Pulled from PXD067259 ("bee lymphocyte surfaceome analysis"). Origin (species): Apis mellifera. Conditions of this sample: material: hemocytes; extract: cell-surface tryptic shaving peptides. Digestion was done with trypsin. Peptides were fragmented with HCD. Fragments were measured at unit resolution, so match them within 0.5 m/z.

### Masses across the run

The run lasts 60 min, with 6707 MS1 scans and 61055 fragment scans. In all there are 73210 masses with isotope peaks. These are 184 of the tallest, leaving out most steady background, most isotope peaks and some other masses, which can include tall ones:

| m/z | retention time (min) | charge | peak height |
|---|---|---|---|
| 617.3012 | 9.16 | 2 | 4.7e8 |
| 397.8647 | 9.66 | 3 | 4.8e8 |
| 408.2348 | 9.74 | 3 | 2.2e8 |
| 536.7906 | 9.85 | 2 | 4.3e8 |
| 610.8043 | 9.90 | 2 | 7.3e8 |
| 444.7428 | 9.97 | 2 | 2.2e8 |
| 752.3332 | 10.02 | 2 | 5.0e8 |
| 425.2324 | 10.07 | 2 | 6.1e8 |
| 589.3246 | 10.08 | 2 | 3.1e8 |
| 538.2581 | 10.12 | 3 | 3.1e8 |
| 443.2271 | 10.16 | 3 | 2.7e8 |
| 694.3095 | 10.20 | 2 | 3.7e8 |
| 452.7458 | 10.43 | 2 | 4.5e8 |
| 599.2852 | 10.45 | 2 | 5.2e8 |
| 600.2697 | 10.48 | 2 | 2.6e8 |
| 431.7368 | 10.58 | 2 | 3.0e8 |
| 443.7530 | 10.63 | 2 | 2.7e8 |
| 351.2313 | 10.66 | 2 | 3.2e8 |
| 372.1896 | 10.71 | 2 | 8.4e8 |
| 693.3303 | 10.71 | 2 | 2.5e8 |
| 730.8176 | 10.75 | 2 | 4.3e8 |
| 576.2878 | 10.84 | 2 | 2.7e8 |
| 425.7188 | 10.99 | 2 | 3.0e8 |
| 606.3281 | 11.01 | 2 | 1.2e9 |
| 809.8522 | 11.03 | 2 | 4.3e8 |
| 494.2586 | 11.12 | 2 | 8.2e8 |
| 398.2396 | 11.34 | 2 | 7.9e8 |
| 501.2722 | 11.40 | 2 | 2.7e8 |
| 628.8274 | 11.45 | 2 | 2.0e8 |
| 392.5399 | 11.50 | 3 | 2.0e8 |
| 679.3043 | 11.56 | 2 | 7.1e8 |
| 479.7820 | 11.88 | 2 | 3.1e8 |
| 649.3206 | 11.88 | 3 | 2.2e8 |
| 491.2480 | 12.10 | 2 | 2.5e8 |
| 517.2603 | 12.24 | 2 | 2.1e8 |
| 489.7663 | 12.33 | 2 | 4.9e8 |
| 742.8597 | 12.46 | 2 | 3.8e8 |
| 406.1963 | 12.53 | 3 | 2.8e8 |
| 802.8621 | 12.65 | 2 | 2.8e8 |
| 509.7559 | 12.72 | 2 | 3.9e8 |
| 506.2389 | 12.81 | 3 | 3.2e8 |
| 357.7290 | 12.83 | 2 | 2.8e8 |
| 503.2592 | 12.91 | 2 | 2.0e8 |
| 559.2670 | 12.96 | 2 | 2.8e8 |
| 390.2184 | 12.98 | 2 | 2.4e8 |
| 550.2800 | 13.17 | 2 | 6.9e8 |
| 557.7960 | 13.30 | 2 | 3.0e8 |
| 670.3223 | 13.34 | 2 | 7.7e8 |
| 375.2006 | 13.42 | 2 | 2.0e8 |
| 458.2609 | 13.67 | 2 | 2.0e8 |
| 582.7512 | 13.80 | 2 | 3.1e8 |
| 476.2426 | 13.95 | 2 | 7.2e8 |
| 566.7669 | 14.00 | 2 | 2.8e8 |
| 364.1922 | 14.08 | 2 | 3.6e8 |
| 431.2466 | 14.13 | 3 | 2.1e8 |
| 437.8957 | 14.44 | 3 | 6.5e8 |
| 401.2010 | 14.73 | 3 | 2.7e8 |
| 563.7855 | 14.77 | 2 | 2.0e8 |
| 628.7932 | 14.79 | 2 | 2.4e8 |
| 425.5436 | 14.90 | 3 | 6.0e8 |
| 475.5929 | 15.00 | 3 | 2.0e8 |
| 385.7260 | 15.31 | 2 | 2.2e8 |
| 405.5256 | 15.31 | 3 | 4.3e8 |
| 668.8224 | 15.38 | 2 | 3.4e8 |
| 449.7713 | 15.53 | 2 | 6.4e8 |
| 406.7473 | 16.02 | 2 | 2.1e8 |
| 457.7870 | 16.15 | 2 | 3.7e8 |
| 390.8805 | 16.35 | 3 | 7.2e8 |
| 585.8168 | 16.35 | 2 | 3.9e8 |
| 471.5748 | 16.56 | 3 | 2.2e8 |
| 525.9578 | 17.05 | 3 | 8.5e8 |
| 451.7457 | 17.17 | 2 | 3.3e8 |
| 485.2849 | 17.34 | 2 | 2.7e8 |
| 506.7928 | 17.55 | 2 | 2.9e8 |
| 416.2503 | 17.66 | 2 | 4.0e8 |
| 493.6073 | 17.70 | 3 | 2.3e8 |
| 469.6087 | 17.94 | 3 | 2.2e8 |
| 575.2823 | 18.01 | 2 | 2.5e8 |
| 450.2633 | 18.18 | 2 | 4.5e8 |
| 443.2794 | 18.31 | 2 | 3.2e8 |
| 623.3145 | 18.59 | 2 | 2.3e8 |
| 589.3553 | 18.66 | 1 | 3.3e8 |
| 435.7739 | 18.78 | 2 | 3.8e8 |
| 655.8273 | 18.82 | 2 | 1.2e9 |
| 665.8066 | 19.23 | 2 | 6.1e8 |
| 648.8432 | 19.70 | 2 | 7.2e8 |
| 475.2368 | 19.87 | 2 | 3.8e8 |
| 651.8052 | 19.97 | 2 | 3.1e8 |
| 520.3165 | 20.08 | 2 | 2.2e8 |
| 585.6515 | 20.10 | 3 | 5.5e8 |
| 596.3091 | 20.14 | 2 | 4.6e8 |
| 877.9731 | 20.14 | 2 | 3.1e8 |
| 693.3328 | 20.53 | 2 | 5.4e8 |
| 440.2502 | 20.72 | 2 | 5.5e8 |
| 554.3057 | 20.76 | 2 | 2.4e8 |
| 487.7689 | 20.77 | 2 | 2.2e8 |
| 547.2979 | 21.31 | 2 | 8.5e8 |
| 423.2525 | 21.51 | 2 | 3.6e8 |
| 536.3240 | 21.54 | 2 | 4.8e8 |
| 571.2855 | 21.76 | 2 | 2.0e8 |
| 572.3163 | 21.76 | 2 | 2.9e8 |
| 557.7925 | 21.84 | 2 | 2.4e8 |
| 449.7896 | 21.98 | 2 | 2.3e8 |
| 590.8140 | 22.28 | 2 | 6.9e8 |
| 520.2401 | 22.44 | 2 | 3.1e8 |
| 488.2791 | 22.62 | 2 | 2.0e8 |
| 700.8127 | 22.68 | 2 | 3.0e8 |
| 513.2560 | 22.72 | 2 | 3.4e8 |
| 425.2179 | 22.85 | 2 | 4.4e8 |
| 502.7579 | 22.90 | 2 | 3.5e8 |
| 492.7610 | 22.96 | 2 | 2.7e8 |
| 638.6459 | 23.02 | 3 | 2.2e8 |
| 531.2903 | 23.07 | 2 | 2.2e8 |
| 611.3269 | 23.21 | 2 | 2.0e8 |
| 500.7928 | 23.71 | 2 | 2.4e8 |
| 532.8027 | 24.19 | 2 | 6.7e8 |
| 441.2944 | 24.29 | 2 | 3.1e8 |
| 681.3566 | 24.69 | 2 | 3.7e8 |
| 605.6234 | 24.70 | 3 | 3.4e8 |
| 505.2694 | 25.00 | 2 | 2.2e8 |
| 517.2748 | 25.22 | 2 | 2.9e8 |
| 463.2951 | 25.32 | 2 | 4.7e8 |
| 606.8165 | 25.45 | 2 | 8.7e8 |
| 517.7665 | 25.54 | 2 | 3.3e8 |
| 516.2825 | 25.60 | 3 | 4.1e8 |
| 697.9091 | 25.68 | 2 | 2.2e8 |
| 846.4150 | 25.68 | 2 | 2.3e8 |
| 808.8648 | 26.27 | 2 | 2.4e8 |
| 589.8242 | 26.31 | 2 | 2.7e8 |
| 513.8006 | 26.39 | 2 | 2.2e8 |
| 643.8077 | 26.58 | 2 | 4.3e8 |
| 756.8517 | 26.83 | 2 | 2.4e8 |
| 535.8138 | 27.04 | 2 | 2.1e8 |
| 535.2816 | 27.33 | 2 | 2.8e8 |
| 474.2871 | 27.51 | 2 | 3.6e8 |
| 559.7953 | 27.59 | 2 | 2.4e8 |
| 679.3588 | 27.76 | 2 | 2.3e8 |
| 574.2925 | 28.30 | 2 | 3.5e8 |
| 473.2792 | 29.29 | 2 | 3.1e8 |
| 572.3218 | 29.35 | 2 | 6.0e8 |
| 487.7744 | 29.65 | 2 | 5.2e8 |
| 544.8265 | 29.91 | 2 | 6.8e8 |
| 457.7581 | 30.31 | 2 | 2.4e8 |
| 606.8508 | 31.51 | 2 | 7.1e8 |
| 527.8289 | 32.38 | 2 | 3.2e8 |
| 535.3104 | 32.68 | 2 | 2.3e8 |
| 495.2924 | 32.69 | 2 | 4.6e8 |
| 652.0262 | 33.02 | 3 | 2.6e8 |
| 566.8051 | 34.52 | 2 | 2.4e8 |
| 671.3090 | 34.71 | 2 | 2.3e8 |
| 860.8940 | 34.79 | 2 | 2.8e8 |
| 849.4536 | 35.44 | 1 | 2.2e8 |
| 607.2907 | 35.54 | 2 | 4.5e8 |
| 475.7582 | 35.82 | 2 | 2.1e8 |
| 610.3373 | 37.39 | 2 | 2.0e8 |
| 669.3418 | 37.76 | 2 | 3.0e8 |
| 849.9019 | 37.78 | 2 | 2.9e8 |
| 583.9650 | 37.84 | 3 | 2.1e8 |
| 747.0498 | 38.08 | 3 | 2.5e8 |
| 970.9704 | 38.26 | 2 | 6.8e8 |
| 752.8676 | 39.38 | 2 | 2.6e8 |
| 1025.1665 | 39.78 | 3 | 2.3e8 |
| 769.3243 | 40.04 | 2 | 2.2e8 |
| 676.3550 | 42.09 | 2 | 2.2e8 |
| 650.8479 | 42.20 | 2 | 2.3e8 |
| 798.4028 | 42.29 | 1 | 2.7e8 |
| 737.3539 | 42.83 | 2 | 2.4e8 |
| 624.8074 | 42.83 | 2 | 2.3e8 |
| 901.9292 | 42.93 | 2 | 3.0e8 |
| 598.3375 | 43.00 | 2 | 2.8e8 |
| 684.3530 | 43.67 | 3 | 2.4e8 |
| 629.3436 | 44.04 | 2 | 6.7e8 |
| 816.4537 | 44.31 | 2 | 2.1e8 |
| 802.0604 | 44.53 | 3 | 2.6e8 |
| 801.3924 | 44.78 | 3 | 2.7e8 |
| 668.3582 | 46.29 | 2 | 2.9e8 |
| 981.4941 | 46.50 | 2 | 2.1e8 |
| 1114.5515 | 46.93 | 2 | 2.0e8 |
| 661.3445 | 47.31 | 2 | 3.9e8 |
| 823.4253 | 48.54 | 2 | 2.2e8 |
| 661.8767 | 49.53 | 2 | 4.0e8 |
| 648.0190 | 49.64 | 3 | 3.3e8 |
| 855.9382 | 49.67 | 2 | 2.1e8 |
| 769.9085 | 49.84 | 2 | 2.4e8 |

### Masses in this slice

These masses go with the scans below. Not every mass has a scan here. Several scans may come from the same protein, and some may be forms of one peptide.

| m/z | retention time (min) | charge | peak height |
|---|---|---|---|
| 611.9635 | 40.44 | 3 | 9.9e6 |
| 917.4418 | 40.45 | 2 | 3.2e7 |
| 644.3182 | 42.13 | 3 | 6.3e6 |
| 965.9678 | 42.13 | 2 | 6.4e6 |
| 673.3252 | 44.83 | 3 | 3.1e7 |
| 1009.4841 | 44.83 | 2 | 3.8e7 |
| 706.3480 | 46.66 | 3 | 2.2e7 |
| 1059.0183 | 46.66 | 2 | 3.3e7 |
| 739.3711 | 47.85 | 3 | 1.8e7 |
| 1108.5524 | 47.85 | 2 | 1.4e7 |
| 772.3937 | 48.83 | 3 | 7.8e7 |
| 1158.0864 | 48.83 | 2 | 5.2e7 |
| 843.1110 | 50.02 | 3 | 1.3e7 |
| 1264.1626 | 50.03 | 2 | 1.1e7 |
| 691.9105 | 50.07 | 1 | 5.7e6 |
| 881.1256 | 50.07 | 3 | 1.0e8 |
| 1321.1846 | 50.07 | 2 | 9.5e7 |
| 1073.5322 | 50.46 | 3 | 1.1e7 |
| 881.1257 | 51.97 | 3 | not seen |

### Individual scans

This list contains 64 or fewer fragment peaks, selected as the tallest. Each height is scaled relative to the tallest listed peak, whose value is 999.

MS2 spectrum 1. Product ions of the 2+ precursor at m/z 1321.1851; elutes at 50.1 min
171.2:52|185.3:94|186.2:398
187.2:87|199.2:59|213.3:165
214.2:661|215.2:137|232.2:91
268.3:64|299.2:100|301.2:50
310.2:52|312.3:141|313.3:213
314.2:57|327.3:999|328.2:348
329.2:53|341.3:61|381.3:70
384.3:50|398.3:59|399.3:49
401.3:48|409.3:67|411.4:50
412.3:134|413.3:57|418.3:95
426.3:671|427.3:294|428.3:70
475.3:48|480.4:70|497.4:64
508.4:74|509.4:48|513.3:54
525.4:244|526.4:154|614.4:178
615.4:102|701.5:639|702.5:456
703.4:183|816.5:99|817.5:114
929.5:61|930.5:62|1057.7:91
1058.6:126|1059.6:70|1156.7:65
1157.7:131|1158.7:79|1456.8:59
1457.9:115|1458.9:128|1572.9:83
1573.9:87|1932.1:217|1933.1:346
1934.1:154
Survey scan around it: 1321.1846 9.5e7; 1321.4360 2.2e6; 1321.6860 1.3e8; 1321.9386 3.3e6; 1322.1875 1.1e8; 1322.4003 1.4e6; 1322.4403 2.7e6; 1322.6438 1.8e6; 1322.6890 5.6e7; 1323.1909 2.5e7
Top hit: NVLVVVSPFDDSNVVQIDSPVWGR - secure, 99%
Source protein: Hexamerin 70b (Hex70b, Q6J4Q1)
Marked peaks: 232.2: y(2) | 418.3: y(3) | 614.4: y(5) | 701.5: y(6) | 816.5: y(7) | 929.5: y(8) | 1057.7: y(9) | 1156.7: y(10) | 1456.8: y(13) | 214.2: b(2) | 327.3: b(3) | 426.3: b(4) | 525.4: b(5) | 401.3: y(3)-NH3 | 310.2: b(3)-NH3 | 409.3: b(4)-NH3 | 508.4: b(5)-NH3 | 186.2: a(2) | 299.2: a(3) | 398.3: a(4) | 497.4: a(5) | 1157.7: a(11) | 1457.9: a(14)

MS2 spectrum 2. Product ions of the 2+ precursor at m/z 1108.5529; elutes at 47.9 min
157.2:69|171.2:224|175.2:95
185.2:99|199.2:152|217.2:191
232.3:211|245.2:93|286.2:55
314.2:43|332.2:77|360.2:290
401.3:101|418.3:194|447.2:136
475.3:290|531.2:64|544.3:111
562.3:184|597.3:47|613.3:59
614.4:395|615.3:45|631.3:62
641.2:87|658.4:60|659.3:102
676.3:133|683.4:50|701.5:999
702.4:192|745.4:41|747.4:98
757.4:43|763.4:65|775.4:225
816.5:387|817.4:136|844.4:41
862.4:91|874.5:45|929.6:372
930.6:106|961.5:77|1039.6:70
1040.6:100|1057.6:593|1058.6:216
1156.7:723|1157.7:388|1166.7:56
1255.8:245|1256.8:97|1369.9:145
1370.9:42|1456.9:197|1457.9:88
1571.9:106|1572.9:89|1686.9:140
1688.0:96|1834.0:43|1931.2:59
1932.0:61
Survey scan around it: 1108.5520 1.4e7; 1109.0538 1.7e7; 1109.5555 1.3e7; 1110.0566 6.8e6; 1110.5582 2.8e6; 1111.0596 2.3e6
Against scan 1, this peptide measures about 425.26 Da lighter. The peaks in common include scan 1's y(3), y(5), y(6), y(7), y(8), y(9), y(10) and y(13).
Top hit: VVSPFDDSNVVQIDSPVWGR - secure, 99%
Source protein: Hexamerin 70b (Hex70b, Q6J4Q1)
Marked peaks: 175.2: y(1) | 232.3: y(2) | 418.3: y(3) | 614.4: y(5) | 701.5: y(6) | 816.5: y(7) | 929.6: y(8) | 1057.6: y(9) | 1156.7: y(10) | 1255.8: y(11) | 1369.9: y(12) | 1456.9: y(13) | 1571.9: y(14) | 1686.9: y(15) | 1834.0: y(16) | 1931.2: y(17) | 199.2: b(2) | 286.2: b(3) | 961.5: b(9) | 157.2: y(1)-H2O | 401.3: y(3)-NH3 | 597.3: y(5)-NH3 | 683.4: y(6)-H2O | 1039.6: y(9)-H2O | 1040.6: y(9)-NH3 | 171.2: a(2) | 615.3: y(5) isotope | 702.4: y(6) isotope | 817.4: y(7) isotope | 930.6: y(8) isotope | 1058.6: y(9) isotope | 1157.7: y(10) isotope | 1256.8: y(11) isotope | 1370.9: y(12) isotope | 1457.9: y(13) isotope | 1572.9: y(14) isotope | 1688.0: y(15) isotope | 1932.0: y(17) isotope

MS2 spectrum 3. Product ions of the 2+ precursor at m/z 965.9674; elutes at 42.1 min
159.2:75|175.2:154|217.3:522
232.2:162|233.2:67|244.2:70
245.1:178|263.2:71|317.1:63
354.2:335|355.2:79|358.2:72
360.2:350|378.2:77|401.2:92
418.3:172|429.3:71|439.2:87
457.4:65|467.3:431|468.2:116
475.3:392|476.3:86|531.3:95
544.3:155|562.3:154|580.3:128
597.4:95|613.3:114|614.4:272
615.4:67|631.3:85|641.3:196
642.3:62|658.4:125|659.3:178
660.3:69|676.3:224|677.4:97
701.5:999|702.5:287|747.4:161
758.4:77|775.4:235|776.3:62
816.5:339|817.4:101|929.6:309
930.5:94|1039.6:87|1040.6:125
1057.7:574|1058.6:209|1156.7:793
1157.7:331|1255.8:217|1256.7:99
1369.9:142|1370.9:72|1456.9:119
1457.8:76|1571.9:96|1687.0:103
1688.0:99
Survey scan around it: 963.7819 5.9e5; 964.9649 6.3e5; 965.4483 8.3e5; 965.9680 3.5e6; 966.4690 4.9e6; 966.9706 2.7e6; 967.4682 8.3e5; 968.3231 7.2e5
Relative to scan 2, this peptide measures about 285.17 Da lighter. The peaks in common include scan 2's y(8), y(9), y(10), y(11), y(12), y(13), y(14) and y(15). Shifted by that mass: scan 2's b(9) to 676.3 (b(6) here).
Top hit: PFDDSNVVQIDSPVWGR - secure, 99%
Source protein: Hexamerin 70b (Hex70b, Q6J4Q1)
Marked peaks: 175.2: y(1) | 232.2: y(2) | 418.3: y(3) | 614.4: y(5) | 701.5: y(6) | 816.5: y(7) | 929.6: y(8) | 1057.7: y(9) | 1156.7: y(10) | 1255.8: y(11) | 1369.9: y(12) | 1456.9: y(13) | 1571.9: y(14) | 1687.0: y(15) | 245.1: b(2) | 360.2: b(3) | 475.3: b(4) | 562.3: b(5) | 676.3: b(6) | 775.4: b(7) | 401.2: y(3)-NH3 | 597.4: y(5)-NH3 | 1039.6: y(9)-H2O | 1040.6: y(9)-NH3 | 457.4: b(4)-H2O | 544.3: b(5)-H2O | 658.4: b(6)-H2O | 659.3: b(6)-NH3 | 758.4: b(7)-NH3 | 217.3: a(2) | 747.4: a(7) | 159.2: imm W | 476.3: b(4) isotope | 615.4: y(5) isotope | 660.3: b(6)-NH3 isotope | 677.4: b(6) isotope | 702.5: y(6) isotope | 776.3: b(7) isotope | 817.4: y(7) isotope | 930.5: y(8) isotope | 1058.6: y(9) isotope | 1157.7: y(10) isotope | 1256.7: y(11) isotope | 1370.9: y(12) isotope | 1457.8: y(13) isotope | 1688.0: y(15) isotope

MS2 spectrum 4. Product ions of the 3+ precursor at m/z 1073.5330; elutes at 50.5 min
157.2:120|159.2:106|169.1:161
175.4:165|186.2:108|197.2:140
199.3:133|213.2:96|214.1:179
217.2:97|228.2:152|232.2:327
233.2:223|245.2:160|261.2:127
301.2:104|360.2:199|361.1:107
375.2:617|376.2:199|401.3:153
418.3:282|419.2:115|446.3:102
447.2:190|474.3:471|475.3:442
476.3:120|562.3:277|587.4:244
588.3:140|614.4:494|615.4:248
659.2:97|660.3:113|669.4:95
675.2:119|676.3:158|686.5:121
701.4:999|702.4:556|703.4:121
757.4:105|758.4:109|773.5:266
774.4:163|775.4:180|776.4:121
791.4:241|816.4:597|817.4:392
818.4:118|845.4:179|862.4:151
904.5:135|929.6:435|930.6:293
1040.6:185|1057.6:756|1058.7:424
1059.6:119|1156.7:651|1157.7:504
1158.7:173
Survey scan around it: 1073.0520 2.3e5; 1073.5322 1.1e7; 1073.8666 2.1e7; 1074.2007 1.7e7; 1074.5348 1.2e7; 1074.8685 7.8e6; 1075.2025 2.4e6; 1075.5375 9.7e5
Relative to scan 1, the neutral mass is about 577.22 Da heavier. Recurring here: that scan's y(2), y(3), y(5), y(6), y(7), y(8), y(9) and y(10). Moved by the same mass: scan 1's b(2) to 791.4 (b(7) here), b(3) to 904.5 (b(8) here).
Top hit: EGMPYNVLVVVSPFDDSNVVQIDSPVWGR - probable, 90%
Source protein: Hexamerin 70b (Hex70b, Q6J4Q1)
Marked peaks: 232.2: y(2) | 418.3: y(3) | 614.4: y(5) | 701.4: y(6) | 816.4: y(7) | 929.6: y(8) | 1057.6: y(9) | 1156.7: y(10) | 791.4: b(7) | 904.5: b(8) | 401.3: y(3)-NH3 | 169.1: b(2)-H2O | 773.5: b(7)-H2O | 159.2: imm W | 615.4: y(5) isotope | 702.4: y(6) isotope | 817.4: y(7) isotope | 930.6: y(8) isotope | 1058.7: y(9) isotope | 1157.7: y(10) isotope

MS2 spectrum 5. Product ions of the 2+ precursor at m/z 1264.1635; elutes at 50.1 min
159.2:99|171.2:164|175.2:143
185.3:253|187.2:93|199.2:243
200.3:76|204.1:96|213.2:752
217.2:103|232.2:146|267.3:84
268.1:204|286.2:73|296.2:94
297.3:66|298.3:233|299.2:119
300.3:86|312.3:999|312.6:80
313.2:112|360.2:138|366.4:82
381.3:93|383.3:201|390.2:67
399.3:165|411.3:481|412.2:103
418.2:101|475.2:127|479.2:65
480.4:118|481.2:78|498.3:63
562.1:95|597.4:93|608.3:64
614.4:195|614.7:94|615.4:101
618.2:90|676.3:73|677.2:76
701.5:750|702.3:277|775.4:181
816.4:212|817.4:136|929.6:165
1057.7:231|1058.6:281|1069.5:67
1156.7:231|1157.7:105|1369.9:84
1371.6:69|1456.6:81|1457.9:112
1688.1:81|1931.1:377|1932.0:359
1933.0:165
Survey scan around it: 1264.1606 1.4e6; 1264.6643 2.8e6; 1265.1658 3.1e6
Compared with scan 1, the neutral mass is about 114.04 Da lighter. The two peak together, so the shorter may have broken off the longer in the ion source. Recurring here: that scan's y(2), y(3), y(5), y(6), y(7), y(8), y(9) and y(10). Shifted by that mass: scan 1's b(3) to 213.2 (b(2) here), b(4) to 312.3 (b(3) here), b(5) to 411.3 (b(4) here).
Top hit: VLVVVSPFDDSNVVQIDSPVWGR - probable, 95%
Source protein: Hexamerin 70b (Hex70b, Q6J4Q1)
Marked peaks: 175.2: y(1) | 232.2: y(2) | 418.2: y(3) | 614.4: y(5) | 701.5: y(6) | 816.4: y(7) | 929.6: y(8) | 1057.7: y(9) | 1156.7: y(10) | 1369.9: y(12) | 1931.1: y(17) | 213.2: b(2) | 312.3: b(3) | 411.3: b(4) | 597.4: b(6) | 1371.6: b(13) | 185.3: a(2) | 383.3: a(4) | 159.2: imm W | 412.2: b(4) isotope | 702.3: y(6) isotope | 817.4: y(7) isotope | 1157.7: y(10) isotope | 1932.0: y(17) isotope

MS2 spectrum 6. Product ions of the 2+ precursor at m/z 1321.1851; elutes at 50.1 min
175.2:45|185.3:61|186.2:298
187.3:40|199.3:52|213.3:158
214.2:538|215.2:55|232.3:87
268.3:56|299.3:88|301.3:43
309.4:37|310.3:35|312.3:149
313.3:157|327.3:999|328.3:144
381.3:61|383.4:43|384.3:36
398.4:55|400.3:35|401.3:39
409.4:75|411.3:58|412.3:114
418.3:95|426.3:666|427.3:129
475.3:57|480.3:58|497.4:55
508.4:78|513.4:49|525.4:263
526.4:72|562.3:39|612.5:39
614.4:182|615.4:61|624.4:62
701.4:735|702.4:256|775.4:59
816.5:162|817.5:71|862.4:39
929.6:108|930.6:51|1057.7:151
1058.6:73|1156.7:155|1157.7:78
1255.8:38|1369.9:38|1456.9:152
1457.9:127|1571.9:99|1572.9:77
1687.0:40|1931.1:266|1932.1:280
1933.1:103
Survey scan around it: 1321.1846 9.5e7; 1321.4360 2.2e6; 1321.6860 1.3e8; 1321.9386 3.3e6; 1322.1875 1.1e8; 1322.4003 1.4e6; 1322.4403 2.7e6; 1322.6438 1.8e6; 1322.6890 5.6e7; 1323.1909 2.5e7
The same precursor as scan 1 and at about the same time. Shared peaks include scan 1's y(3), y(5), y(6), y(7), y(8), y(9), y(10) and y(13).
Top hit: NVLVVVSPFDDSNVVQIDSPVWGR - secure, 99%
Source protein: Hexamerin 70b (Hex70b, Q6J4Q1)
Marked peaks: 175.2: y(1) | 232.3: y(2) | 418.3: y(3) | 614.4: y(5) | 701.4: y(6) | 816.5: y(7) | 929.6: y(8) | 1057.7: y(9) | 1156.7: y(10) | 1255.8: y(11) | 1456.9: y(13) | 1571.9: y(14) | 1687.0: y(15) | 1931.1: y(17) | 214.2: b(2) | 327.3: b(3) | 426.3: b(4) | 525.4: b(5) | 624.4: b(6) | 400.3: y(3)-H2O | 401.3: y(3)-NH3 | 309.4: b(3)-H2O | 409.4: b(4)-NH3 | 508.4: b(5)-NH3 | 186.2: a(2) | 299.3: a(3) | 398.4: a(4) | 497.4: a(5) | 427.3: b(4) isotope | 526.4: b(5) isotope | 615.4: y(5) isotope | 702.4: y(6) isotope | 817.5: y(7) isotope | 930.6: y(8) isotope | 1058.6: y(9) isotope | 1457.9: y(13) isotope | 1572.9: y(14) isotope | 1932.1: y(17) isotope

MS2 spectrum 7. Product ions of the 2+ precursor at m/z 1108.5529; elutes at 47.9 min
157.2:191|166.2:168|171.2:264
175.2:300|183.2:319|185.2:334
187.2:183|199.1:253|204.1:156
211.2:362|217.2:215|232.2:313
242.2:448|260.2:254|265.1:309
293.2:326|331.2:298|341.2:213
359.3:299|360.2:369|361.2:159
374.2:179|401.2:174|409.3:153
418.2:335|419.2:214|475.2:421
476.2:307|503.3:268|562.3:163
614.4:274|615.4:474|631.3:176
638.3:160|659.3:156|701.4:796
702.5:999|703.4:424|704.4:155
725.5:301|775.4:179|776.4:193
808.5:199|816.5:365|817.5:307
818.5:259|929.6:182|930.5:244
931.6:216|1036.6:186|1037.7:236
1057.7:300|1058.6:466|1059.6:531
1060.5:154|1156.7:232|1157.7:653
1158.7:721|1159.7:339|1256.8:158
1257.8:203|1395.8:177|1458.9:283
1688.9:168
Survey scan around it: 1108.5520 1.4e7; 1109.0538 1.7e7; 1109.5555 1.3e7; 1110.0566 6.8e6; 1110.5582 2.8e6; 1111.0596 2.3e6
The same precursor as scan 2 and at about the same time. Shared peaks include scan 2's y(2), y(3), y(5), y(6), y(7), y(8), y(9) and y(10).
Top hit: VVSPFDDSNVVQIDSPVWGR - secure, 99%
Source protein: Hexamerin 70b (Hex70b, Q6J4Q1)
Marked peaks: 175.2: y(1) | 232.2: y(2) | 418.2: y(3) | 614.4: y(5) | 701.4: y(6) | 816.5: y(7) | 929.6: y(8) | 1057.7: y(9) | 1156.7: y(10) | 199.1: b(2) | 157.2: y(1)-H2O | 401.2: y(3)-NH3 | 171.2: a(2)

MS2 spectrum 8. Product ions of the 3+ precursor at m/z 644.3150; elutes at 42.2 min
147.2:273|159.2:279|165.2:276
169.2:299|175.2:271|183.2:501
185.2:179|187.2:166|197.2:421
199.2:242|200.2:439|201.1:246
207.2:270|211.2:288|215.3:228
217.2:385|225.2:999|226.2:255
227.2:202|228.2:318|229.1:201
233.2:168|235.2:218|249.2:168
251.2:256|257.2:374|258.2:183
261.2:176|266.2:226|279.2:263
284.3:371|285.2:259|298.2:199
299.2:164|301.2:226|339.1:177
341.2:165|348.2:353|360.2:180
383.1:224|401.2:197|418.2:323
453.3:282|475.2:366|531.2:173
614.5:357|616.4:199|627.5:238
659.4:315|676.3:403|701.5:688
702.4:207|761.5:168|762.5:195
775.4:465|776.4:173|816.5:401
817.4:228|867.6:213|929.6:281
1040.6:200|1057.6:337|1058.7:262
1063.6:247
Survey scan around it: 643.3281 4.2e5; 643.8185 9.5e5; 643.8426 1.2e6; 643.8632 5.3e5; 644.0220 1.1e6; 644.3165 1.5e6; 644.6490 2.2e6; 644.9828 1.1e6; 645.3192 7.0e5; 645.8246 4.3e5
The same neutral mass as scan 3, in a different charge state and at about the same time. Shared peaks include scan 3's b(7), y(1), y(3), y(5), y(6), y(7), y(8) and y(9).
Top hit: PFDDSNVVQIDSPVWGR - secure, 99%
Source protein: Hexamerin 70b (Hex70b, Q6J4Q1)
Marked peaks: 175.2: y(1) | 418.2: y(3) | 614.5: y(5) | 701.5: y(6) | 816.5: y(7) | 929.6: y(8) | 1057.6: y(9) | 360.2: b(3) | 475.2: b(4) | 676.3: b(6) | 775.4: b(7) | 659.4: b(12)++ | 401.2: y(3)-NH3 | 217.2: a(2) | 159.2: imm W | 702.4: y(6) isotope | 776.4: b(7) isotope | 817.4: y(7) isotope | 1058.7: y(9) isotope

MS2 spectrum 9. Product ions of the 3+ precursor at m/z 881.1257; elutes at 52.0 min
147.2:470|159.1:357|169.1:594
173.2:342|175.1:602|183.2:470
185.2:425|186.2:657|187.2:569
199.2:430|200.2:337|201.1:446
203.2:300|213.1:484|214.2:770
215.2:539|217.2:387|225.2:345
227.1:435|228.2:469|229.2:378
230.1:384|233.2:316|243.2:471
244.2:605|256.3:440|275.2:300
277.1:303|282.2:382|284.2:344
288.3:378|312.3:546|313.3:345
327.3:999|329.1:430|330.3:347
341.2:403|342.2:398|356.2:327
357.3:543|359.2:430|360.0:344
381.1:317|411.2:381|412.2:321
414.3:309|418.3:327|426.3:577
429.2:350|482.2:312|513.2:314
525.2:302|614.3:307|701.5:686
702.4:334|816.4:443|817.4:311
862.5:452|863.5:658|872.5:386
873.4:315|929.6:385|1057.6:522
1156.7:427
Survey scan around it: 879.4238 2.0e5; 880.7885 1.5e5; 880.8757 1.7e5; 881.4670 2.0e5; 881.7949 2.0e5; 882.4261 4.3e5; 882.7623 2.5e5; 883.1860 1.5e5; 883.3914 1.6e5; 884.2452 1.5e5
The same neutral mass as scan 1, in a different charge state, but 2 min later. Shared peaks include that scan's b(4), y(3), y(5), y(6), y(7), y(8), y(9) and y(10).
Top hit: NVLVVVSPFDDSNVVQIDSPVWGR - secure, 99%
Source protein: Hexamerin 70b (Hex70b, Q6J4Q1)
Marked peaks: 175.1: y(1) | 418.3: y(3) | 614.3: y(5) | 701.5: y(6) | 816.4: y(7) | 929.6: y(8) | 1057.6: y(9) | 1156.7: y(10) | 214.2: b(2) | 327.3: b(3) | 426.3: b(4) | 186.2: a(2) | 159.1: imm W | 702.4: y(6) isotope

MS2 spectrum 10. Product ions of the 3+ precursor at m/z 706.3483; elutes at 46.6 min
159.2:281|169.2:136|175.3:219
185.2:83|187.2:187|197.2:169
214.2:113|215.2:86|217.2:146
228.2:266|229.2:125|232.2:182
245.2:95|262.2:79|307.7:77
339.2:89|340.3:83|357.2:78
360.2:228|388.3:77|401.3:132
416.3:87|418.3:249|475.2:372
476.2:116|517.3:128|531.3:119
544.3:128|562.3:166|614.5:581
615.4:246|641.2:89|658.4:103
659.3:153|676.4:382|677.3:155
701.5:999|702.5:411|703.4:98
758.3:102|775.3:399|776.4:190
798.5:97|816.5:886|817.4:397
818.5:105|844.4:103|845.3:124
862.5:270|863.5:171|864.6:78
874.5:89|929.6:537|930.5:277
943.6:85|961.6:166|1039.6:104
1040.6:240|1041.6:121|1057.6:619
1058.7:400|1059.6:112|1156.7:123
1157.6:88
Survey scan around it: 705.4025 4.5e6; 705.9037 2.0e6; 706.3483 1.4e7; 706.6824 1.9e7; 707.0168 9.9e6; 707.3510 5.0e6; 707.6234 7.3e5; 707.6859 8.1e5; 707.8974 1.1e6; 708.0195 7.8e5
Compared with scan 2, this peptide measures about 99.07 Da lighter. Shared peaks include that scan's y(2), y(3), y(5), y(6), y(7), y(8), y(9) and y(10). Moved by the same mass: scan 2's b(3) to 187.2 (b(2) here), b(9) to 862.5 (b(8) here).
Top hit: VSPFDDSNVVQIDSPVWGR - secure, 99%
Source protein: Hexamerin 70b (Hex70b, Q6J4Q1)
Marked peaks: 175.3: y(1) | 232.2: y(2) | 418.3: y(3) | 517.3: y(4) | 614.5: y(5) | 307.7: y(5)++ | 701.5: y(6) | 816.5: y(7) | 929.6: y(8) | 1057.6: y(9) | 1156.7: y(10) | 187.2: b(2) | 862.5: b(8) | 961.6: b(9) | 214.2: y(2)-H2O | 401.3: y(3)-NH3 | 798.5: y(7)-H2O | 1039.6: y(9)-H2O | 1040.6: y(9)-NH3 | 169.2: b(2)-H2O | 943.6: b(17)++ or b(9)-H2O | 159.2: imm W | 615.4: y(5) isotope | 702.5: y(6) isotope | 817.4: y(7) isotope | 863.5: b(8) isotope | 930.5: y(8) isotope | 1041.6: y(9)-NH3 isotope | 1058.7: y(9) isotope | 1157.6: y(10) isotope

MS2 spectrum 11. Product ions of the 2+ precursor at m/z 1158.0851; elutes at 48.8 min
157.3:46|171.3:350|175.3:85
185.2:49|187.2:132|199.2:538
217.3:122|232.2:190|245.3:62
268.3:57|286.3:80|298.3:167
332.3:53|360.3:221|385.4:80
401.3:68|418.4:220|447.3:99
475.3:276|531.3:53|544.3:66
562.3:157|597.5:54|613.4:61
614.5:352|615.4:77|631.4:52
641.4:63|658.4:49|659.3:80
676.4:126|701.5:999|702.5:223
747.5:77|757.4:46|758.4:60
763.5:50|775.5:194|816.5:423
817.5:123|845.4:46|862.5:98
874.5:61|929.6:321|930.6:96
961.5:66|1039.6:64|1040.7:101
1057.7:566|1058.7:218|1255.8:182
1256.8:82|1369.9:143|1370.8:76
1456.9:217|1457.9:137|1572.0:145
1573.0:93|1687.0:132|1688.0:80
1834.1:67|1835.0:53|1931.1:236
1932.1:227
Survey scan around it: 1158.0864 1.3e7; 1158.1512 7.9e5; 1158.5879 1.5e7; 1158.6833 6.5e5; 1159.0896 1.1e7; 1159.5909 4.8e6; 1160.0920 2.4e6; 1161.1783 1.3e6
Relative to scan 2, the neutral mass is about 99.06 Da heavier. Recurring here: scan 2's y(9), y(11), y(12), y(13), y(14), y(15), y(16) and y(17). Moved by the same mass: that scan's b(3) to 385.4 (b(4) here).
Top hit: VVVSPFDDSNVVQIDSPVWGR - secure, 99%
Source protein: Hexamerin 70b (Hex70b, Q6J4Q1)
Marked peaks: 175.3: y(1) | 232.2: y(2) | 418.4: y(3) | 614.5: y(5) | 701.5: y(6) | 816.5: y(7) | 929.6: y(8) | 1057.7: y(9) | 1255.8: y(11) | 1369.9: y(12) | 1456.9: y(13) | 1572.0: y(14) | 1687.0: y(15) | 1834.1: y(16) | 1931.1: y(17) | 199.2: b(2) | 298.3: b(3) | 385.4: b(4) | 157.3: y(1)-H2O | 401.3: y(3)-NH3 | 597.5: y(5)-NH3 | 1039.6: y(9)-H2O | 1040.7: y(9)-NH3 | 171.3: a(2) | 615.4: y(5) isotope | 702.5: y(6) isotope | 817.5: y(7) isotope | 930.6: y(8) isotope | 1058.7: y(9) isotope | 1256.8: y(11) isotope | 1370.8: y(12) isotope | 1457.9: y(13) isotope | 1573.0: y(14) isotope | 1688.0: y(15) isotope | 1835.0: y(16) isotope | 1932.1: y(17) isotope

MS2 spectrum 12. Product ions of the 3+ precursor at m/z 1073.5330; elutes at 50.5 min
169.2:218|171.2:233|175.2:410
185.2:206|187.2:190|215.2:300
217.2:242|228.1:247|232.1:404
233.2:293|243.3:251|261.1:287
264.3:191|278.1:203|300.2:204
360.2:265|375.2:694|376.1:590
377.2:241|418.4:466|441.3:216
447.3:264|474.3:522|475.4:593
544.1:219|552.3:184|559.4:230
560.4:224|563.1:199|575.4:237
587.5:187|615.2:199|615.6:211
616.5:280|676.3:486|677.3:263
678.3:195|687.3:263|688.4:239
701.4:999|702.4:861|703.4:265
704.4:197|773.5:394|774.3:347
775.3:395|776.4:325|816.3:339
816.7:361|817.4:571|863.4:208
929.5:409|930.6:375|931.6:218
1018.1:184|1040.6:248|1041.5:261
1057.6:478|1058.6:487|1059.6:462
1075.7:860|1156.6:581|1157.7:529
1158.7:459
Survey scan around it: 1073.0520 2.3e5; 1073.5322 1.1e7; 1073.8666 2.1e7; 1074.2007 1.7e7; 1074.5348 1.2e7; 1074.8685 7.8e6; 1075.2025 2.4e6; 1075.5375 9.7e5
Same precursor as scan 4 and at about the same time. Shared peaks include that scan's y(2), y(3), y(6), y(7), y(8), y(9) and y(10).
Top hit: EGMPYNVLVVVSPFDDSNVVQIDSPVWGR - probable, 90%
Source protein: Hexamerin 70b (Hex70b, Q6J4Q1)
Marked peaks: 175.2: y(1) | 232.1: y(2) | 418.4: y(3) | 701.4: y(6) | 816.3: y(7) | 929.5: y(8) | 1057.6: y(9) | 1156.6: y(10) | 187.2: b(2) | 1040.6: y(9)-NH3 | 1157.7: y(10) isotope

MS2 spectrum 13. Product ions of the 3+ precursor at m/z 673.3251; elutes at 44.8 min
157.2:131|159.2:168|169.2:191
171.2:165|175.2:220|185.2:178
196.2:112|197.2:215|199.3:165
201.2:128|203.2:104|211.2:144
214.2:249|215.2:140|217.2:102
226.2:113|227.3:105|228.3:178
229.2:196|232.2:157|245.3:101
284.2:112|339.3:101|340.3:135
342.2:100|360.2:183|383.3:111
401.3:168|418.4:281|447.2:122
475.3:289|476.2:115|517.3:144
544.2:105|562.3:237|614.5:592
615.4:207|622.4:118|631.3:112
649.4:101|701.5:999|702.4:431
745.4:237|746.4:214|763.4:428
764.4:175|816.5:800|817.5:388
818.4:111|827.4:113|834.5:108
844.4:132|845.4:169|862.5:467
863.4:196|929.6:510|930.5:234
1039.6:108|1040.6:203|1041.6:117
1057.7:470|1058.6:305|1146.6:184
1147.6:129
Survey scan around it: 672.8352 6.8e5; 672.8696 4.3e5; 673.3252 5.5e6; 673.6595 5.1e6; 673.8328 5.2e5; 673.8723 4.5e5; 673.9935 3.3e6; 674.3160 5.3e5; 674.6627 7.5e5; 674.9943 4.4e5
Relative to scan 8, the neutral mass is about 87.03 Da heavier. Shared peaks include that scan's y(1), y(3), y(5), y(6), y(7), y(8) and y(9). Moved by the same mass: that scan's b(3) to 447.2 (b(4) here), b(4) to 562.3 (b(5) here), b(6) to 763.4 (b(7) here), b(7) to 862.5 (b(8) here).
Top hit: SPFDDSNVVQIDSPVWGR - secure, 99%
Source protein: Hexamerin 70b (Hex70b, Q6J4Q1)
Marked peaks: 175.2: y(1) | 232.2: y(2) | 418.4: y(3) | 517.3: y(4) | 614.5: y(5) | 701.5: y(6) | 816.5: y(7) | 929.6: y(8) | 1057.7: y(9) | 185.2: b(2) | 447.2: b(4) | 562.3: b(5) | 649.4: b(6) | 763.4: b(7) | 862.5: b(8) | 214.2: y(2)-H2O | 401.3: y(3)-NH3 | 1040.6: y(9)-NH3 | 631.3: b(6)-H2O | 745.4: b(7)-H2O | 834.5: a(8) | 157.2: a(2) or y(1)-H2O | 159.2: imm W | 615.4: y(5) isotope | 702.4: y(6) isotope | 764.4: b(7) isotope | 817.5: y(7) isotope | 863.4: b(8) isotope | 930.5: y(8) isotope | 1041.6: y(9)-NH3 isotope | 1058.6: y(9) isotope

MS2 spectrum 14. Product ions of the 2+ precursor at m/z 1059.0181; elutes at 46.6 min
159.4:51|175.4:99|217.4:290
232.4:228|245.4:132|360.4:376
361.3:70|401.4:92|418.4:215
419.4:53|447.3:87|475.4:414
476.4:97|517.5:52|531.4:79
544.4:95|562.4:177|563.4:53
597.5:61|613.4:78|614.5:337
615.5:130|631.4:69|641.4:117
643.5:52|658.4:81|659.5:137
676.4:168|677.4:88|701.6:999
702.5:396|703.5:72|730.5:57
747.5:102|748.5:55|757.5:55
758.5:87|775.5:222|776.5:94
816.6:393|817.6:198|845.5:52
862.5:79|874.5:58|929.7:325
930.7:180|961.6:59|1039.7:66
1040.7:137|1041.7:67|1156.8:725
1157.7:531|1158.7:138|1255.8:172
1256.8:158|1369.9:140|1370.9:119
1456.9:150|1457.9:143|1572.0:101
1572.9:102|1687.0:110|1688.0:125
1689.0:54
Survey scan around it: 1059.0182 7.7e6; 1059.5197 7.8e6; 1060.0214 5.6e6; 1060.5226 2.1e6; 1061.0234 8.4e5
Same neutral mass as scan 10, at another charge and at about the same time. Recurring here: scan 10's y(2), y(3), y(4), y(5), y(6), y(7), y(8) and y(10).
Top hit: VSPFDDSNVVQIDSPVWGR - secure, 99%
Source protein: Hexamerin 70b (Hex70b, Q6J4Q1)
Marked peaks: 175.4: y(1) | 232.4: y(2) | 418.4: y(3) | 517.5: y(4) | 614.5: y(5) | 701.6: y(6) | 816.6: y(7) | 929.7: y(8) | 1156.8: y(10) | 1255.8: y(11) | 1369.9: y(12) | 1456.9: y(13) | 1572.0: y(14) | 1687.0: y(15) | 748.5: b(7) | 862.5: b(8) | 961.6: b(9) | 401.4: y(3)-NH3 | 597.5: y(5)-NH3 | 1039.7: y(9)-H2O | 1040.7: y(9)-NH3 | 643.5: b(6)-H2O | 730.5: b(7)-H2O | 845.5: b(8)-NH3 | 419.4: y(3) isotope | 615.5: y(5) isotope | 702.5: y(6) isotope | 817.6: y(7) isotope | 930.7: y(8) isotope | 1041.7: y(9)-NH3 isotope | 1157.7: y(10) isotope | 1256.8: y(11) isotope | 1370.9: y(12) isotope | 1457.9: y(13) isotope | 1572.9: y(14) isotope | 1688.0: y(15) isotope

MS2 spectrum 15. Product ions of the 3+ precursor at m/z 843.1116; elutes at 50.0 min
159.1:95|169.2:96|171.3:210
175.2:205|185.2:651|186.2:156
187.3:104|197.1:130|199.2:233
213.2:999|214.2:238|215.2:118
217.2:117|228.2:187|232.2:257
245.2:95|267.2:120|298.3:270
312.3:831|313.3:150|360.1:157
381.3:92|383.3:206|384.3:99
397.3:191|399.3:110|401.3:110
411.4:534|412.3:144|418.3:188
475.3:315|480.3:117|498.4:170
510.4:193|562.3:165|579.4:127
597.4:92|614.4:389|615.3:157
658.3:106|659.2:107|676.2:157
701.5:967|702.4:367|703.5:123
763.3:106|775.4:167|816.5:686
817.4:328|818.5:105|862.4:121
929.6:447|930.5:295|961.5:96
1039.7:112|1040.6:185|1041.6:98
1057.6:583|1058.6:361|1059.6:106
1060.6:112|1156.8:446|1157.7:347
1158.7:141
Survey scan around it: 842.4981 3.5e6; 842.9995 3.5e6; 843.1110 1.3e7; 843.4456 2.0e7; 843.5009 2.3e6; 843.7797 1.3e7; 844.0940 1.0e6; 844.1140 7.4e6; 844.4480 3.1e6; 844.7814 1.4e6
The same neutral mass as scan 5, at another charge and at about the same time. The peaks in common include scan 5's y(2), y(3), y(5), y(6), y(7), y(8), y(9) and y(10).
Top hit: VLVVVSPFDDSNVVQIDSPVWGR - secure, 99%
Source protein: Hexamerin 70b (Hex70b, Q6J4Q1)
Marked peaks: 175.2: y(1) | 232.2: y(2) | 418.3: y(3) | 614.4: y(5) | 701.5: y(6) | 816.5: y(7) | 929.6: y(8) | 1057.6: y(9) | 1156.8: y(10) | 213.2: b(2) | 312.3: b(3) | 411.4: b(4) | 510.4: b(5) | 401.3: y(3)-NH3 | 1039.7: y(9)-H2O | 1040.6: y(9)-NH3 | 185.2: a(2) | 597.4: b(6) or y(5)-NH3 | 159.1: imm W | 412.3: b(4) isotope | 615.3: y(5) isotope | 702.4: y(6) isotope | 817.4: y(7) isotope | 930.5: y(8) isotope | 1041.6: y(9)-NH3 isotope | 1058.6: y(9) isotope | 1157.7: y(10) isotope

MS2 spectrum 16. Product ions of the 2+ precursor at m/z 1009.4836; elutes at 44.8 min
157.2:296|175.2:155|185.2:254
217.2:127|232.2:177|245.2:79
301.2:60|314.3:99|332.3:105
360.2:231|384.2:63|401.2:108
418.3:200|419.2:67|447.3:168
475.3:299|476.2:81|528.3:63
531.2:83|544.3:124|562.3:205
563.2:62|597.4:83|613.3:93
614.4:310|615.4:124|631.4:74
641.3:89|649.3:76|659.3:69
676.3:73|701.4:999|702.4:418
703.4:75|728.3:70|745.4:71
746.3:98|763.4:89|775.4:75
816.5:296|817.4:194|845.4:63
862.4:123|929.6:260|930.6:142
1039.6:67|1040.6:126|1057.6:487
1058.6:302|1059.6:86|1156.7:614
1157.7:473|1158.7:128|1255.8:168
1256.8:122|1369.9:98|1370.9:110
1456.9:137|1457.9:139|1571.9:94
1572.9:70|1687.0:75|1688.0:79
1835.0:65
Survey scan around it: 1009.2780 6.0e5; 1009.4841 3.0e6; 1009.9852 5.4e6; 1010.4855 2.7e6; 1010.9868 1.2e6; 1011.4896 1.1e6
Same neutral mass as scan 13, in a different charge state and at about the same time. The peaks in common include that scan's y(1), y(2), y(3), y(5), y(6), y(7), y(8) and y(9).
Top hit: SPFDDSNVVQIDSPVWGR - secure, 99%
Source protein: Hexamerin 70b (Hex70b, Q6J4Q1)
Marked peaks: 175.2: y(1) | 232.2: y(2) | 418.3: y(3) | 614.4: y(5) | 701.4: y(6) | 816.5: y(7) | 929.6: y(8) | 1057.6: y(9) | 1156.7: y(10) | 1255.8: y(11) | 1369.9: y(12) | 1456.9: y(13) | 1571.9: y(14) | 1687.0: y(15) | 185.2: b(2) | 332.3: b(3) | 447.3: b(4) | 562.3: b(5) | 649.3: b(6) | 763.4: b(7) | 862.4: b(8) | 401.2: y(3)-NH3 | 597.4: y(5)-NH3 | 1039.6: y(9)-H2O | 1040.6: y(9)-NH3 | 676.3: y(12)-H2O++ | 314.3: b(3)-H2O | 544.3: b(5)-H2O | 631.4: b(6)-H2O | 745.4: b(7)-H2O | 746.3: b(7)-NH3 | 845.4: b(8)-NH3 | 157.2: a(2) or y(1)-H2O | 563.2: b(5) isotope | 615.4: y(5) isotope | 702.4: y(6) isotope | 817.4: y(7) isotope | 930.6: y(8) isotope | 1058.6: y(9) isotope | 1157.7: y(10) isotope | 1256.8: y(11) isotope | 1457.9: y(13) isotope | 1688.0: y(15) isotope

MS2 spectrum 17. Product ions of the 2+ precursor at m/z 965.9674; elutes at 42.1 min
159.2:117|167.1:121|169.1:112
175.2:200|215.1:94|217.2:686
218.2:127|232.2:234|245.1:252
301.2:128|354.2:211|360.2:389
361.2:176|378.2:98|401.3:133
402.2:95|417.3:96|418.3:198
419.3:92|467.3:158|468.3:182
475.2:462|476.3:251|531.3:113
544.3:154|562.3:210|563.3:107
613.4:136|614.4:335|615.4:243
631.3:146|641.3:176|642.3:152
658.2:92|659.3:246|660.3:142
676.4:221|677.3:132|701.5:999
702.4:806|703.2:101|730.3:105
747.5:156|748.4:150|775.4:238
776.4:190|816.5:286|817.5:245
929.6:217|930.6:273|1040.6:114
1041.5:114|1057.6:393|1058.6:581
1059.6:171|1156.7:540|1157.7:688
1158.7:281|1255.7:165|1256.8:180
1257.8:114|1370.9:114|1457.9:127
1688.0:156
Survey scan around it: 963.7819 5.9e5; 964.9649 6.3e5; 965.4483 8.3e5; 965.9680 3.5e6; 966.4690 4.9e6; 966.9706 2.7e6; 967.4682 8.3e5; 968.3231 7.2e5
Same precursor as scan 3 and at about the same time. Shared peaks include scan 3's y(3), y(5), y(6), y(7), y(8), y(9), y(10) and y(11).
Top hit: PFDDSNVVQIDSPVWGR - secure, 99%
Source protein: Hexamerin 70b (Hex70b, Q6J4Q1)
Marked peaks: 175.2: y(1) | 232.2: y(2) | 418.3: y(3) | 614.4: y(5) | 701.5: y(6) | 816.5: y(7) | 929.6: y(8) | 1057.6: y(9) | 1156.7: y(10) | 1255.7: y(11) | 245.1: b(2) | 360.2: b(3) | 475.2: b(4) | 562.3: b(5) | 676.4: b(6) | 775.4: b(7) | 215.1: y(2)-NH3 | 401.3: y(3)-NH3 | 1040.6: y(9)-NH3 | 544.3: b(5)-H2O | 659.3: b(6)-NH3 | 217.2: a(2) | 747.5: a(7) | 159.2: imm W

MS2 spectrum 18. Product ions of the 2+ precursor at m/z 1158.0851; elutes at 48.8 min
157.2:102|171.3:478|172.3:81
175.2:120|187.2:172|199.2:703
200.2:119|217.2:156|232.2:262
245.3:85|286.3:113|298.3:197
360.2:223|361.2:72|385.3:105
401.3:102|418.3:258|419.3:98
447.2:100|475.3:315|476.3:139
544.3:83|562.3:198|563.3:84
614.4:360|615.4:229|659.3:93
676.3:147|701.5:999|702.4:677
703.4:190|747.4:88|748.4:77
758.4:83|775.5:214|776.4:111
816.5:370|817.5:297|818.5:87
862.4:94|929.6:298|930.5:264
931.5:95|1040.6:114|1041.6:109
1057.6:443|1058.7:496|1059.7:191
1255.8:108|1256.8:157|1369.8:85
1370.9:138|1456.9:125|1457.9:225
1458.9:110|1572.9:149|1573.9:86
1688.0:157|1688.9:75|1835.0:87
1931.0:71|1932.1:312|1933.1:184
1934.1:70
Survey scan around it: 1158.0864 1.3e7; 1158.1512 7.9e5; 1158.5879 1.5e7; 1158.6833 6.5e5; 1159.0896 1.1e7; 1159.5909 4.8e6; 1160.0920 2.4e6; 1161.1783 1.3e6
Same precursor as scan 11 and at about the same time. Shared peaks include scan 11's y(6), y(7), y(8), y(9), y(11), y(12), y(13) and y(17).
Top hit: VVVSPFDDSNVVQIDSPVWGR - secure, 99%
Source protein: Hexamerin 70b (Hex70b, Q6J4Q1)
Marked peaks: 175.2: y(1) | 232.2: y(2) | 418.3: y(3) | 614.4: y(5) | 701.5: y(6) | 816.5: y(7) | 929.6: y(8) | 1057.6: y(9) | 1255.8: y(11) | 1369.8: y(12) | 1456.9: y(13) | 1931.0: y(17) | 199.2: b(2) | 298.3: b(3) | 385.3: b(4) | 157.2: y(1)-H2O | 401.3: y(3)-NH3 | 1040.6: y(9)-NH3 | 171.3: a(2) | 419.3: y(3) isotope

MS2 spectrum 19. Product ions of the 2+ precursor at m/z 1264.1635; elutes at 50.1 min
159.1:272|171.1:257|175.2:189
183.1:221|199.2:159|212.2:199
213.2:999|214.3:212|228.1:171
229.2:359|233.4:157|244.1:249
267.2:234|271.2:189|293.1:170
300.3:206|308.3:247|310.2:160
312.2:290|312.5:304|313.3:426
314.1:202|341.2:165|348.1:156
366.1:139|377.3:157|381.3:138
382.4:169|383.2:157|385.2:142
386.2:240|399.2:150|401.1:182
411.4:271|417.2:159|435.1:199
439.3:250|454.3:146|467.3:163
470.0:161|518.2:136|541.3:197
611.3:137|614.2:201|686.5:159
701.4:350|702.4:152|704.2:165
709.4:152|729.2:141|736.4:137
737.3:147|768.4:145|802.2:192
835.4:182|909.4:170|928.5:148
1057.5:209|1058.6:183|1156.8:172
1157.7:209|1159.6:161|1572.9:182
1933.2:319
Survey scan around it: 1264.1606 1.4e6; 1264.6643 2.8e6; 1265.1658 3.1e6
The same precursor as scan 5 and at about the same time. Recurring here: that scan's b(2), b(3), b(4), y(1), y(5), y(6), y(9) and y(10).
Top hit: VLVVVSPFDDSNVVQIDSPVWGR - probable, 90%
Source protein: Hexamerin 70b (Hex70b, Q6J4Q1)
Marked peaks: 175.2: y(1) | 614.2: y(5) | 701.4: y(6) | 1057.5: y(9) | 1156.8: y(10) | 729.2: y(13)++ | 213.2: b(2) | 312.5: b(3) | 411.4: b(4) | 928.5: a(9) | 159.1: imm W | 702.4: y(6) isotope

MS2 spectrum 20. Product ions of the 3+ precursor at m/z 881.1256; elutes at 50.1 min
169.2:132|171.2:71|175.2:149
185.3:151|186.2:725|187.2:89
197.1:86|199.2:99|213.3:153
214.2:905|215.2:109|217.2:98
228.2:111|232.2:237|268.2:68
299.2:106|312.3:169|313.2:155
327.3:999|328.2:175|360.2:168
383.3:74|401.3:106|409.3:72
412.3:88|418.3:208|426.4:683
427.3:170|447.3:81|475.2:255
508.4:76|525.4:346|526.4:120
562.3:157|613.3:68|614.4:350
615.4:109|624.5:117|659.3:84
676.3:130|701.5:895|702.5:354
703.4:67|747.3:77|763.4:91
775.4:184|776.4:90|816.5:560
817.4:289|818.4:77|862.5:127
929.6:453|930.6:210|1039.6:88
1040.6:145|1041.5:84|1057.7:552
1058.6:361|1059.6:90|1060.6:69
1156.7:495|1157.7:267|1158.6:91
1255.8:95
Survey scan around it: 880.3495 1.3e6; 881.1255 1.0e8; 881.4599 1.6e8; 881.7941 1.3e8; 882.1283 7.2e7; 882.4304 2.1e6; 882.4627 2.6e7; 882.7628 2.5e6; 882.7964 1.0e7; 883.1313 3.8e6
The same precursor as scan 9, but 2 min earlier. The peaks in common include that scan's y(1), y(3), y(5), y(6), y(7), y(8), y(9) and y(10).
Top hit: NVLVVVSPFDDSNVVQIDSPVWGR - secure, 99%
Source protein: Hexamerin 70b (Hex70b, Q6J4Q1)
Marked peaks: 175.2: y(1) | 232.2: y(2) | 418.3: y(3) | 614.4: y(5) | 701.5: y(6) | 816.5: y(7) | 929.6: y(8) | 1057.7: y(9) | 1156.7: y(10) | 1255.8: y(11) | 214.2: b(2) | 327.3: b(3) | 426.4: b(4) | 525.4: b(5) | 624.5: b(6) | 401.3: y(3)-NH3 | 1039.6: y(9)-H2O | 1040.6: y(9)-NH3 | 197.1: b(2)-NH3 | 508.4: b(5)-NH3 | 186.2: a(2) | 299.2: a(3) | 427.3: b(4) isotope | 526.4: b(5) isotope | 615.4: y(5) isotope | 702.5: y(6) isotope | 817.4: y(7) isotope | 930.6: y(8) isotope | 1041.5: y(9)-NH3 isotope | 1058.6: y(9) isotope | 1157.7: y(10) isotope

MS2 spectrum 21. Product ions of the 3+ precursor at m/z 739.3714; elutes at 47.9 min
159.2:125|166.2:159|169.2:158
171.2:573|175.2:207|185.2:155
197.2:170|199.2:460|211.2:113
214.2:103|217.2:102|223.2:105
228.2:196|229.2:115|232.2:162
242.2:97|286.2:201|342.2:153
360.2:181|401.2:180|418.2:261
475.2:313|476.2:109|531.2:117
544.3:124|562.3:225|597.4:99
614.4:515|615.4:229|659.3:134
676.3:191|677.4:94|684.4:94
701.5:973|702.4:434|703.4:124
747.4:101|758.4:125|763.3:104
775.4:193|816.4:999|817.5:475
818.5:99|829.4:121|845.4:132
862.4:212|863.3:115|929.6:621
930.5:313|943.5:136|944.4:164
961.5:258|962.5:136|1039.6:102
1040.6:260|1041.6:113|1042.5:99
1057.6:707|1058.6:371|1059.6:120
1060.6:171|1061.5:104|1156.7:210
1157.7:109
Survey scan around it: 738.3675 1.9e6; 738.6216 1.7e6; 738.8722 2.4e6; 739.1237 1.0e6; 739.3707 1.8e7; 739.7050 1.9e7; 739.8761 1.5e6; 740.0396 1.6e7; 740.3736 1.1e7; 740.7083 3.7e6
Same neutral mass as scan 2, at another charge and at about the same time. Recurring here: scan 2's y(2), y(3), y(5), y(6), y(7), y(8), y(9) and y(10).
Top hit: VVSPFDDSNVVQIDSPVWGR - secure, 99%
Source protein: Hexamerin 70b (Hex70b, Q6J4Q1)
Marked peaks: 175.2: y(1) | 232.2: y(2) | 418.2: y(3) | 614.4: y(5) | 701.5: y(6) | 816.4: y(7) | 929.6: y(8) | 1057.6: y(9) | 1156.7: y(10) | 199.2: b(2) | 286.2: b(3) | 961.5: b(9) | 1060.6: b(10) | 758.4: b(14)++ | 214.2: y(2)-H2O | 401.2: y(3)-NH3 | 597.4: y(5)-NH3 | 1039.6: y(9)-H2O | 1040.6: y(9)-NH3 | 829.4: b(8)-H2O | 943.5: b(9)-H2O | 944.4: b(9)-NH3 | 171.2: a(2) | 159.2: imm W | 615.4: y(5) isotope | 702.4: y(6) isotope | 817.5: y(7) isotope | 930.5: y(8) isotope | 962.5: b(9) isotope | 1041.6: y(9)-NH3 isotope | 1058.6: y(9) isotope | 1061.5: b(10) isotope | 1157.7: y(10) isotope

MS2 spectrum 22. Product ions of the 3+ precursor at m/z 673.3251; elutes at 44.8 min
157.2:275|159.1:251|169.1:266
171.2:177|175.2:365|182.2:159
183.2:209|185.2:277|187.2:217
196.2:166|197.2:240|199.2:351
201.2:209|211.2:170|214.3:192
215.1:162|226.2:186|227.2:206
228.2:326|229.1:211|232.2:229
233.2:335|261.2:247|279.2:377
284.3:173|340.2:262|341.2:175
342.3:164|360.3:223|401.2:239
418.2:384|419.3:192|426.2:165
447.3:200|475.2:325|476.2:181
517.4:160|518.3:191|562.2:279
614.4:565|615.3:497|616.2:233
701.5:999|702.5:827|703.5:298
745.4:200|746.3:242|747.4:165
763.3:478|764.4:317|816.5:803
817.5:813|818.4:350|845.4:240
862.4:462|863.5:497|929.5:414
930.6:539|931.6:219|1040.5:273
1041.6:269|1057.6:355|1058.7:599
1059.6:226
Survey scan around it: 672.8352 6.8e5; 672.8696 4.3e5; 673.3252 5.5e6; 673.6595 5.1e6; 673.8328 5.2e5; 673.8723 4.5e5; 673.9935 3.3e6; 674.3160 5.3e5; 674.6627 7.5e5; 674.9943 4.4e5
The same precursor as scan 13 and at about the same time. The peaks in common include that scan's y(2), y(3), y(4), y(5), y(6), y(7), y(8) and y(9).
Top hit: SPFDDSNVVQIDSPVWGR - secure, 99%
Source protein: Hexamerin 70b (Hex70b, Q6J4Q1)
Marked peaks: 175.2: y(1) | 232.2: y(2) | 418.2: y(3) | 517.4: y(4) | 614.4: y(5) | 701.5: y(6) | 816.5: y(7) | 929.5: y(8) | 1057.6: y(9) | 185.2: b(2) | 447.3: b(4) | 562.2: b(5) | 763.3: b(7) | 862.4: b(8) | 401.2: y(3)-NH3 | 1040.5: y(9)-NH3 | 745.4: b(7)-H2O | 746.3: b(7)-NH3 | 157.2: a(2) or y(1)-H2O | 159.1: imm W

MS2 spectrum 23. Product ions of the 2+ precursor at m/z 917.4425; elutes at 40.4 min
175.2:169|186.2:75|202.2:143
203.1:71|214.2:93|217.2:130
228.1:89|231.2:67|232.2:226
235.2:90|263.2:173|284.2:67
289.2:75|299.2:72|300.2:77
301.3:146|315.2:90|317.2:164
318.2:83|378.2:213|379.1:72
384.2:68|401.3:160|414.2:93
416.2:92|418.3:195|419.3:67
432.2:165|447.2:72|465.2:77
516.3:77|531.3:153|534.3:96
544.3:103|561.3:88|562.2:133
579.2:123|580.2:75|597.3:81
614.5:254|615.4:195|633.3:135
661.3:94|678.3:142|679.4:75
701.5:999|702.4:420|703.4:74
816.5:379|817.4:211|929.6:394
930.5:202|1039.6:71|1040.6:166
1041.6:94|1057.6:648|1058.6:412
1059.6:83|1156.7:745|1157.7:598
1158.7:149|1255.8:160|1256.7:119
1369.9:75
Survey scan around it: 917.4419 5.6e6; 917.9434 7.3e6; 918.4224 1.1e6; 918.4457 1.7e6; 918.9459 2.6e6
Against scan 3, the neutral mass is about 97.05 Da lighter. The peaks in common include that scan's y(5), y(6), y(7), y(8), y(9), y(10), y(11) and y(12). Shifted by that mass: that scan's b(3) to 263.2 (b(2) here), b(4) to 378.2 (b(3) here), b(5) to 465.2 (b(4) here), b(6) to 579.2 (b(5) here), b(7) to 678.3 (b(6) here).
Top hit: FDDSNVVQIDSPVWGR - secure, 99%
Source protein: Hexamerin 70b (Hex70b, Q6J4Q1)
Marked peaks: 175.2: y(1) | 232.2: y(2) | 418.3: y(3) | 614.5: y(5) | 701.5: y(6) | 816.5: y(7) | 929.6: y(8) | 1057.6: y(9) | 1156.7: y(10) | 1255.8: y(11) | 1369.9: y(12) | 263.2: b(2) | 378.2: b(3) | 465.2: b(4) | 579.2: b(5) | 678.3: b(6) | 214.2: y(2)-H2O | 401.3: y(3)-NH3 | 597.3: y(5)-NH3 | 1039.6: y(9)-H2O | 1040.6: y(9)-NH3 | 447.2: b(4)-H2O | 561.3: b(5)-H2O | 562.2: b(5)-NH3 | 661.3: b(6)-NH3 | 235.2: a(2) | 379.1: b(3) isotope | 419.3: y(3) isotope | 679.4: b(6) isotope | 702.4: y(6) isotope | 817.4: y(7) isotope | 930.5: y(8) isotope | 1041.6: y(9)-NH3 isotope | 1058.6: y(9) isotope | 1157.7: y(10) isotope | 1256.7: y(11) isotope

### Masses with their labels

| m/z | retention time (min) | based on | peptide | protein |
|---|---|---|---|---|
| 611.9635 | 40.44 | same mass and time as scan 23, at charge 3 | FDDSNVVQIDSPVWGR | Hex70b |
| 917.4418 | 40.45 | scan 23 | FDDSNVVQIDSPVWGR | Hex70b |
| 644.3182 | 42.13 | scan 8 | PFDDSNVVQIDSPVWGR | Hex70b |
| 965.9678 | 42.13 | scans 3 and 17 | PFDDSNVVQIDSPVWGR | Hex70b |
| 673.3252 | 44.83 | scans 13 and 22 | SPFDDSNVVQIDSPVWGR | Hex70b |
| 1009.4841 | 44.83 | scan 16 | SPFDDSNVVQIDSPVWGR | Hex70b |
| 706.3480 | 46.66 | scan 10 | VSPFDDSNVVQIDSPVWGR | Hex70b |
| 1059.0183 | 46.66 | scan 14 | VSPFDDSNVVQIDSPVWGR | Hex70b |
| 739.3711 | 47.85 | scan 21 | VVSPFDDSNVVQIDSPVWGR | Hex70b |
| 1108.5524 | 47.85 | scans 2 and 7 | VVSPFDDSNVVQIDSPVWGR | Hex70b |
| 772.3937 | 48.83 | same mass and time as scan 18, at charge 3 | VVVSPFDDSNVVQIDSPVWGR | Hex70b |
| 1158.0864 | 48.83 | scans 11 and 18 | VVVSPFDDSNVVQIDSPVWGR | Hex70b |
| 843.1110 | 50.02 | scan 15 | VLVVVSPFDDSNVVQIDSPVWGR | Hex70b |
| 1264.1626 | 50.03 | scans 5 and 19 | VLVVVSPFDDSNVVQIDSPVWGR | Hex70b |
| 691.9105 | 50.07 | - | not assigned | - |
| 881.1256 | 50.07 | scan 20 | NVLVVVSPFDDSNVVQIDSPVWGR | Hex70b |
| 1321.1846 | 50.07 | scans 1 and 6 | NVLVVVSPFDDSNVVQIDSPVWGR | Hex70b |
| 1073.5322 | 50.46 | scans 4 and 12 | EGMPYNVLVVVSPFDDSNVVQIDSPVWGR | Hex70b |
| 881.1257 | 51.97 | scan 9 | NVLVVVSPFDDSNVVQIDSPVWGR | Hex70b |

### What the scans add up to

- Scans 1, 2, 3, 4, 5, 6, 7, 8, 9, 10, 11, 12, 13, 14, 15, 16, 17, 18, 19, 20, 21, 22 and 23: 9 peptides of Hexamerin 70b (Hex70b, Q6J4Q1). These scans cover residues 610-638 of its 683 residues.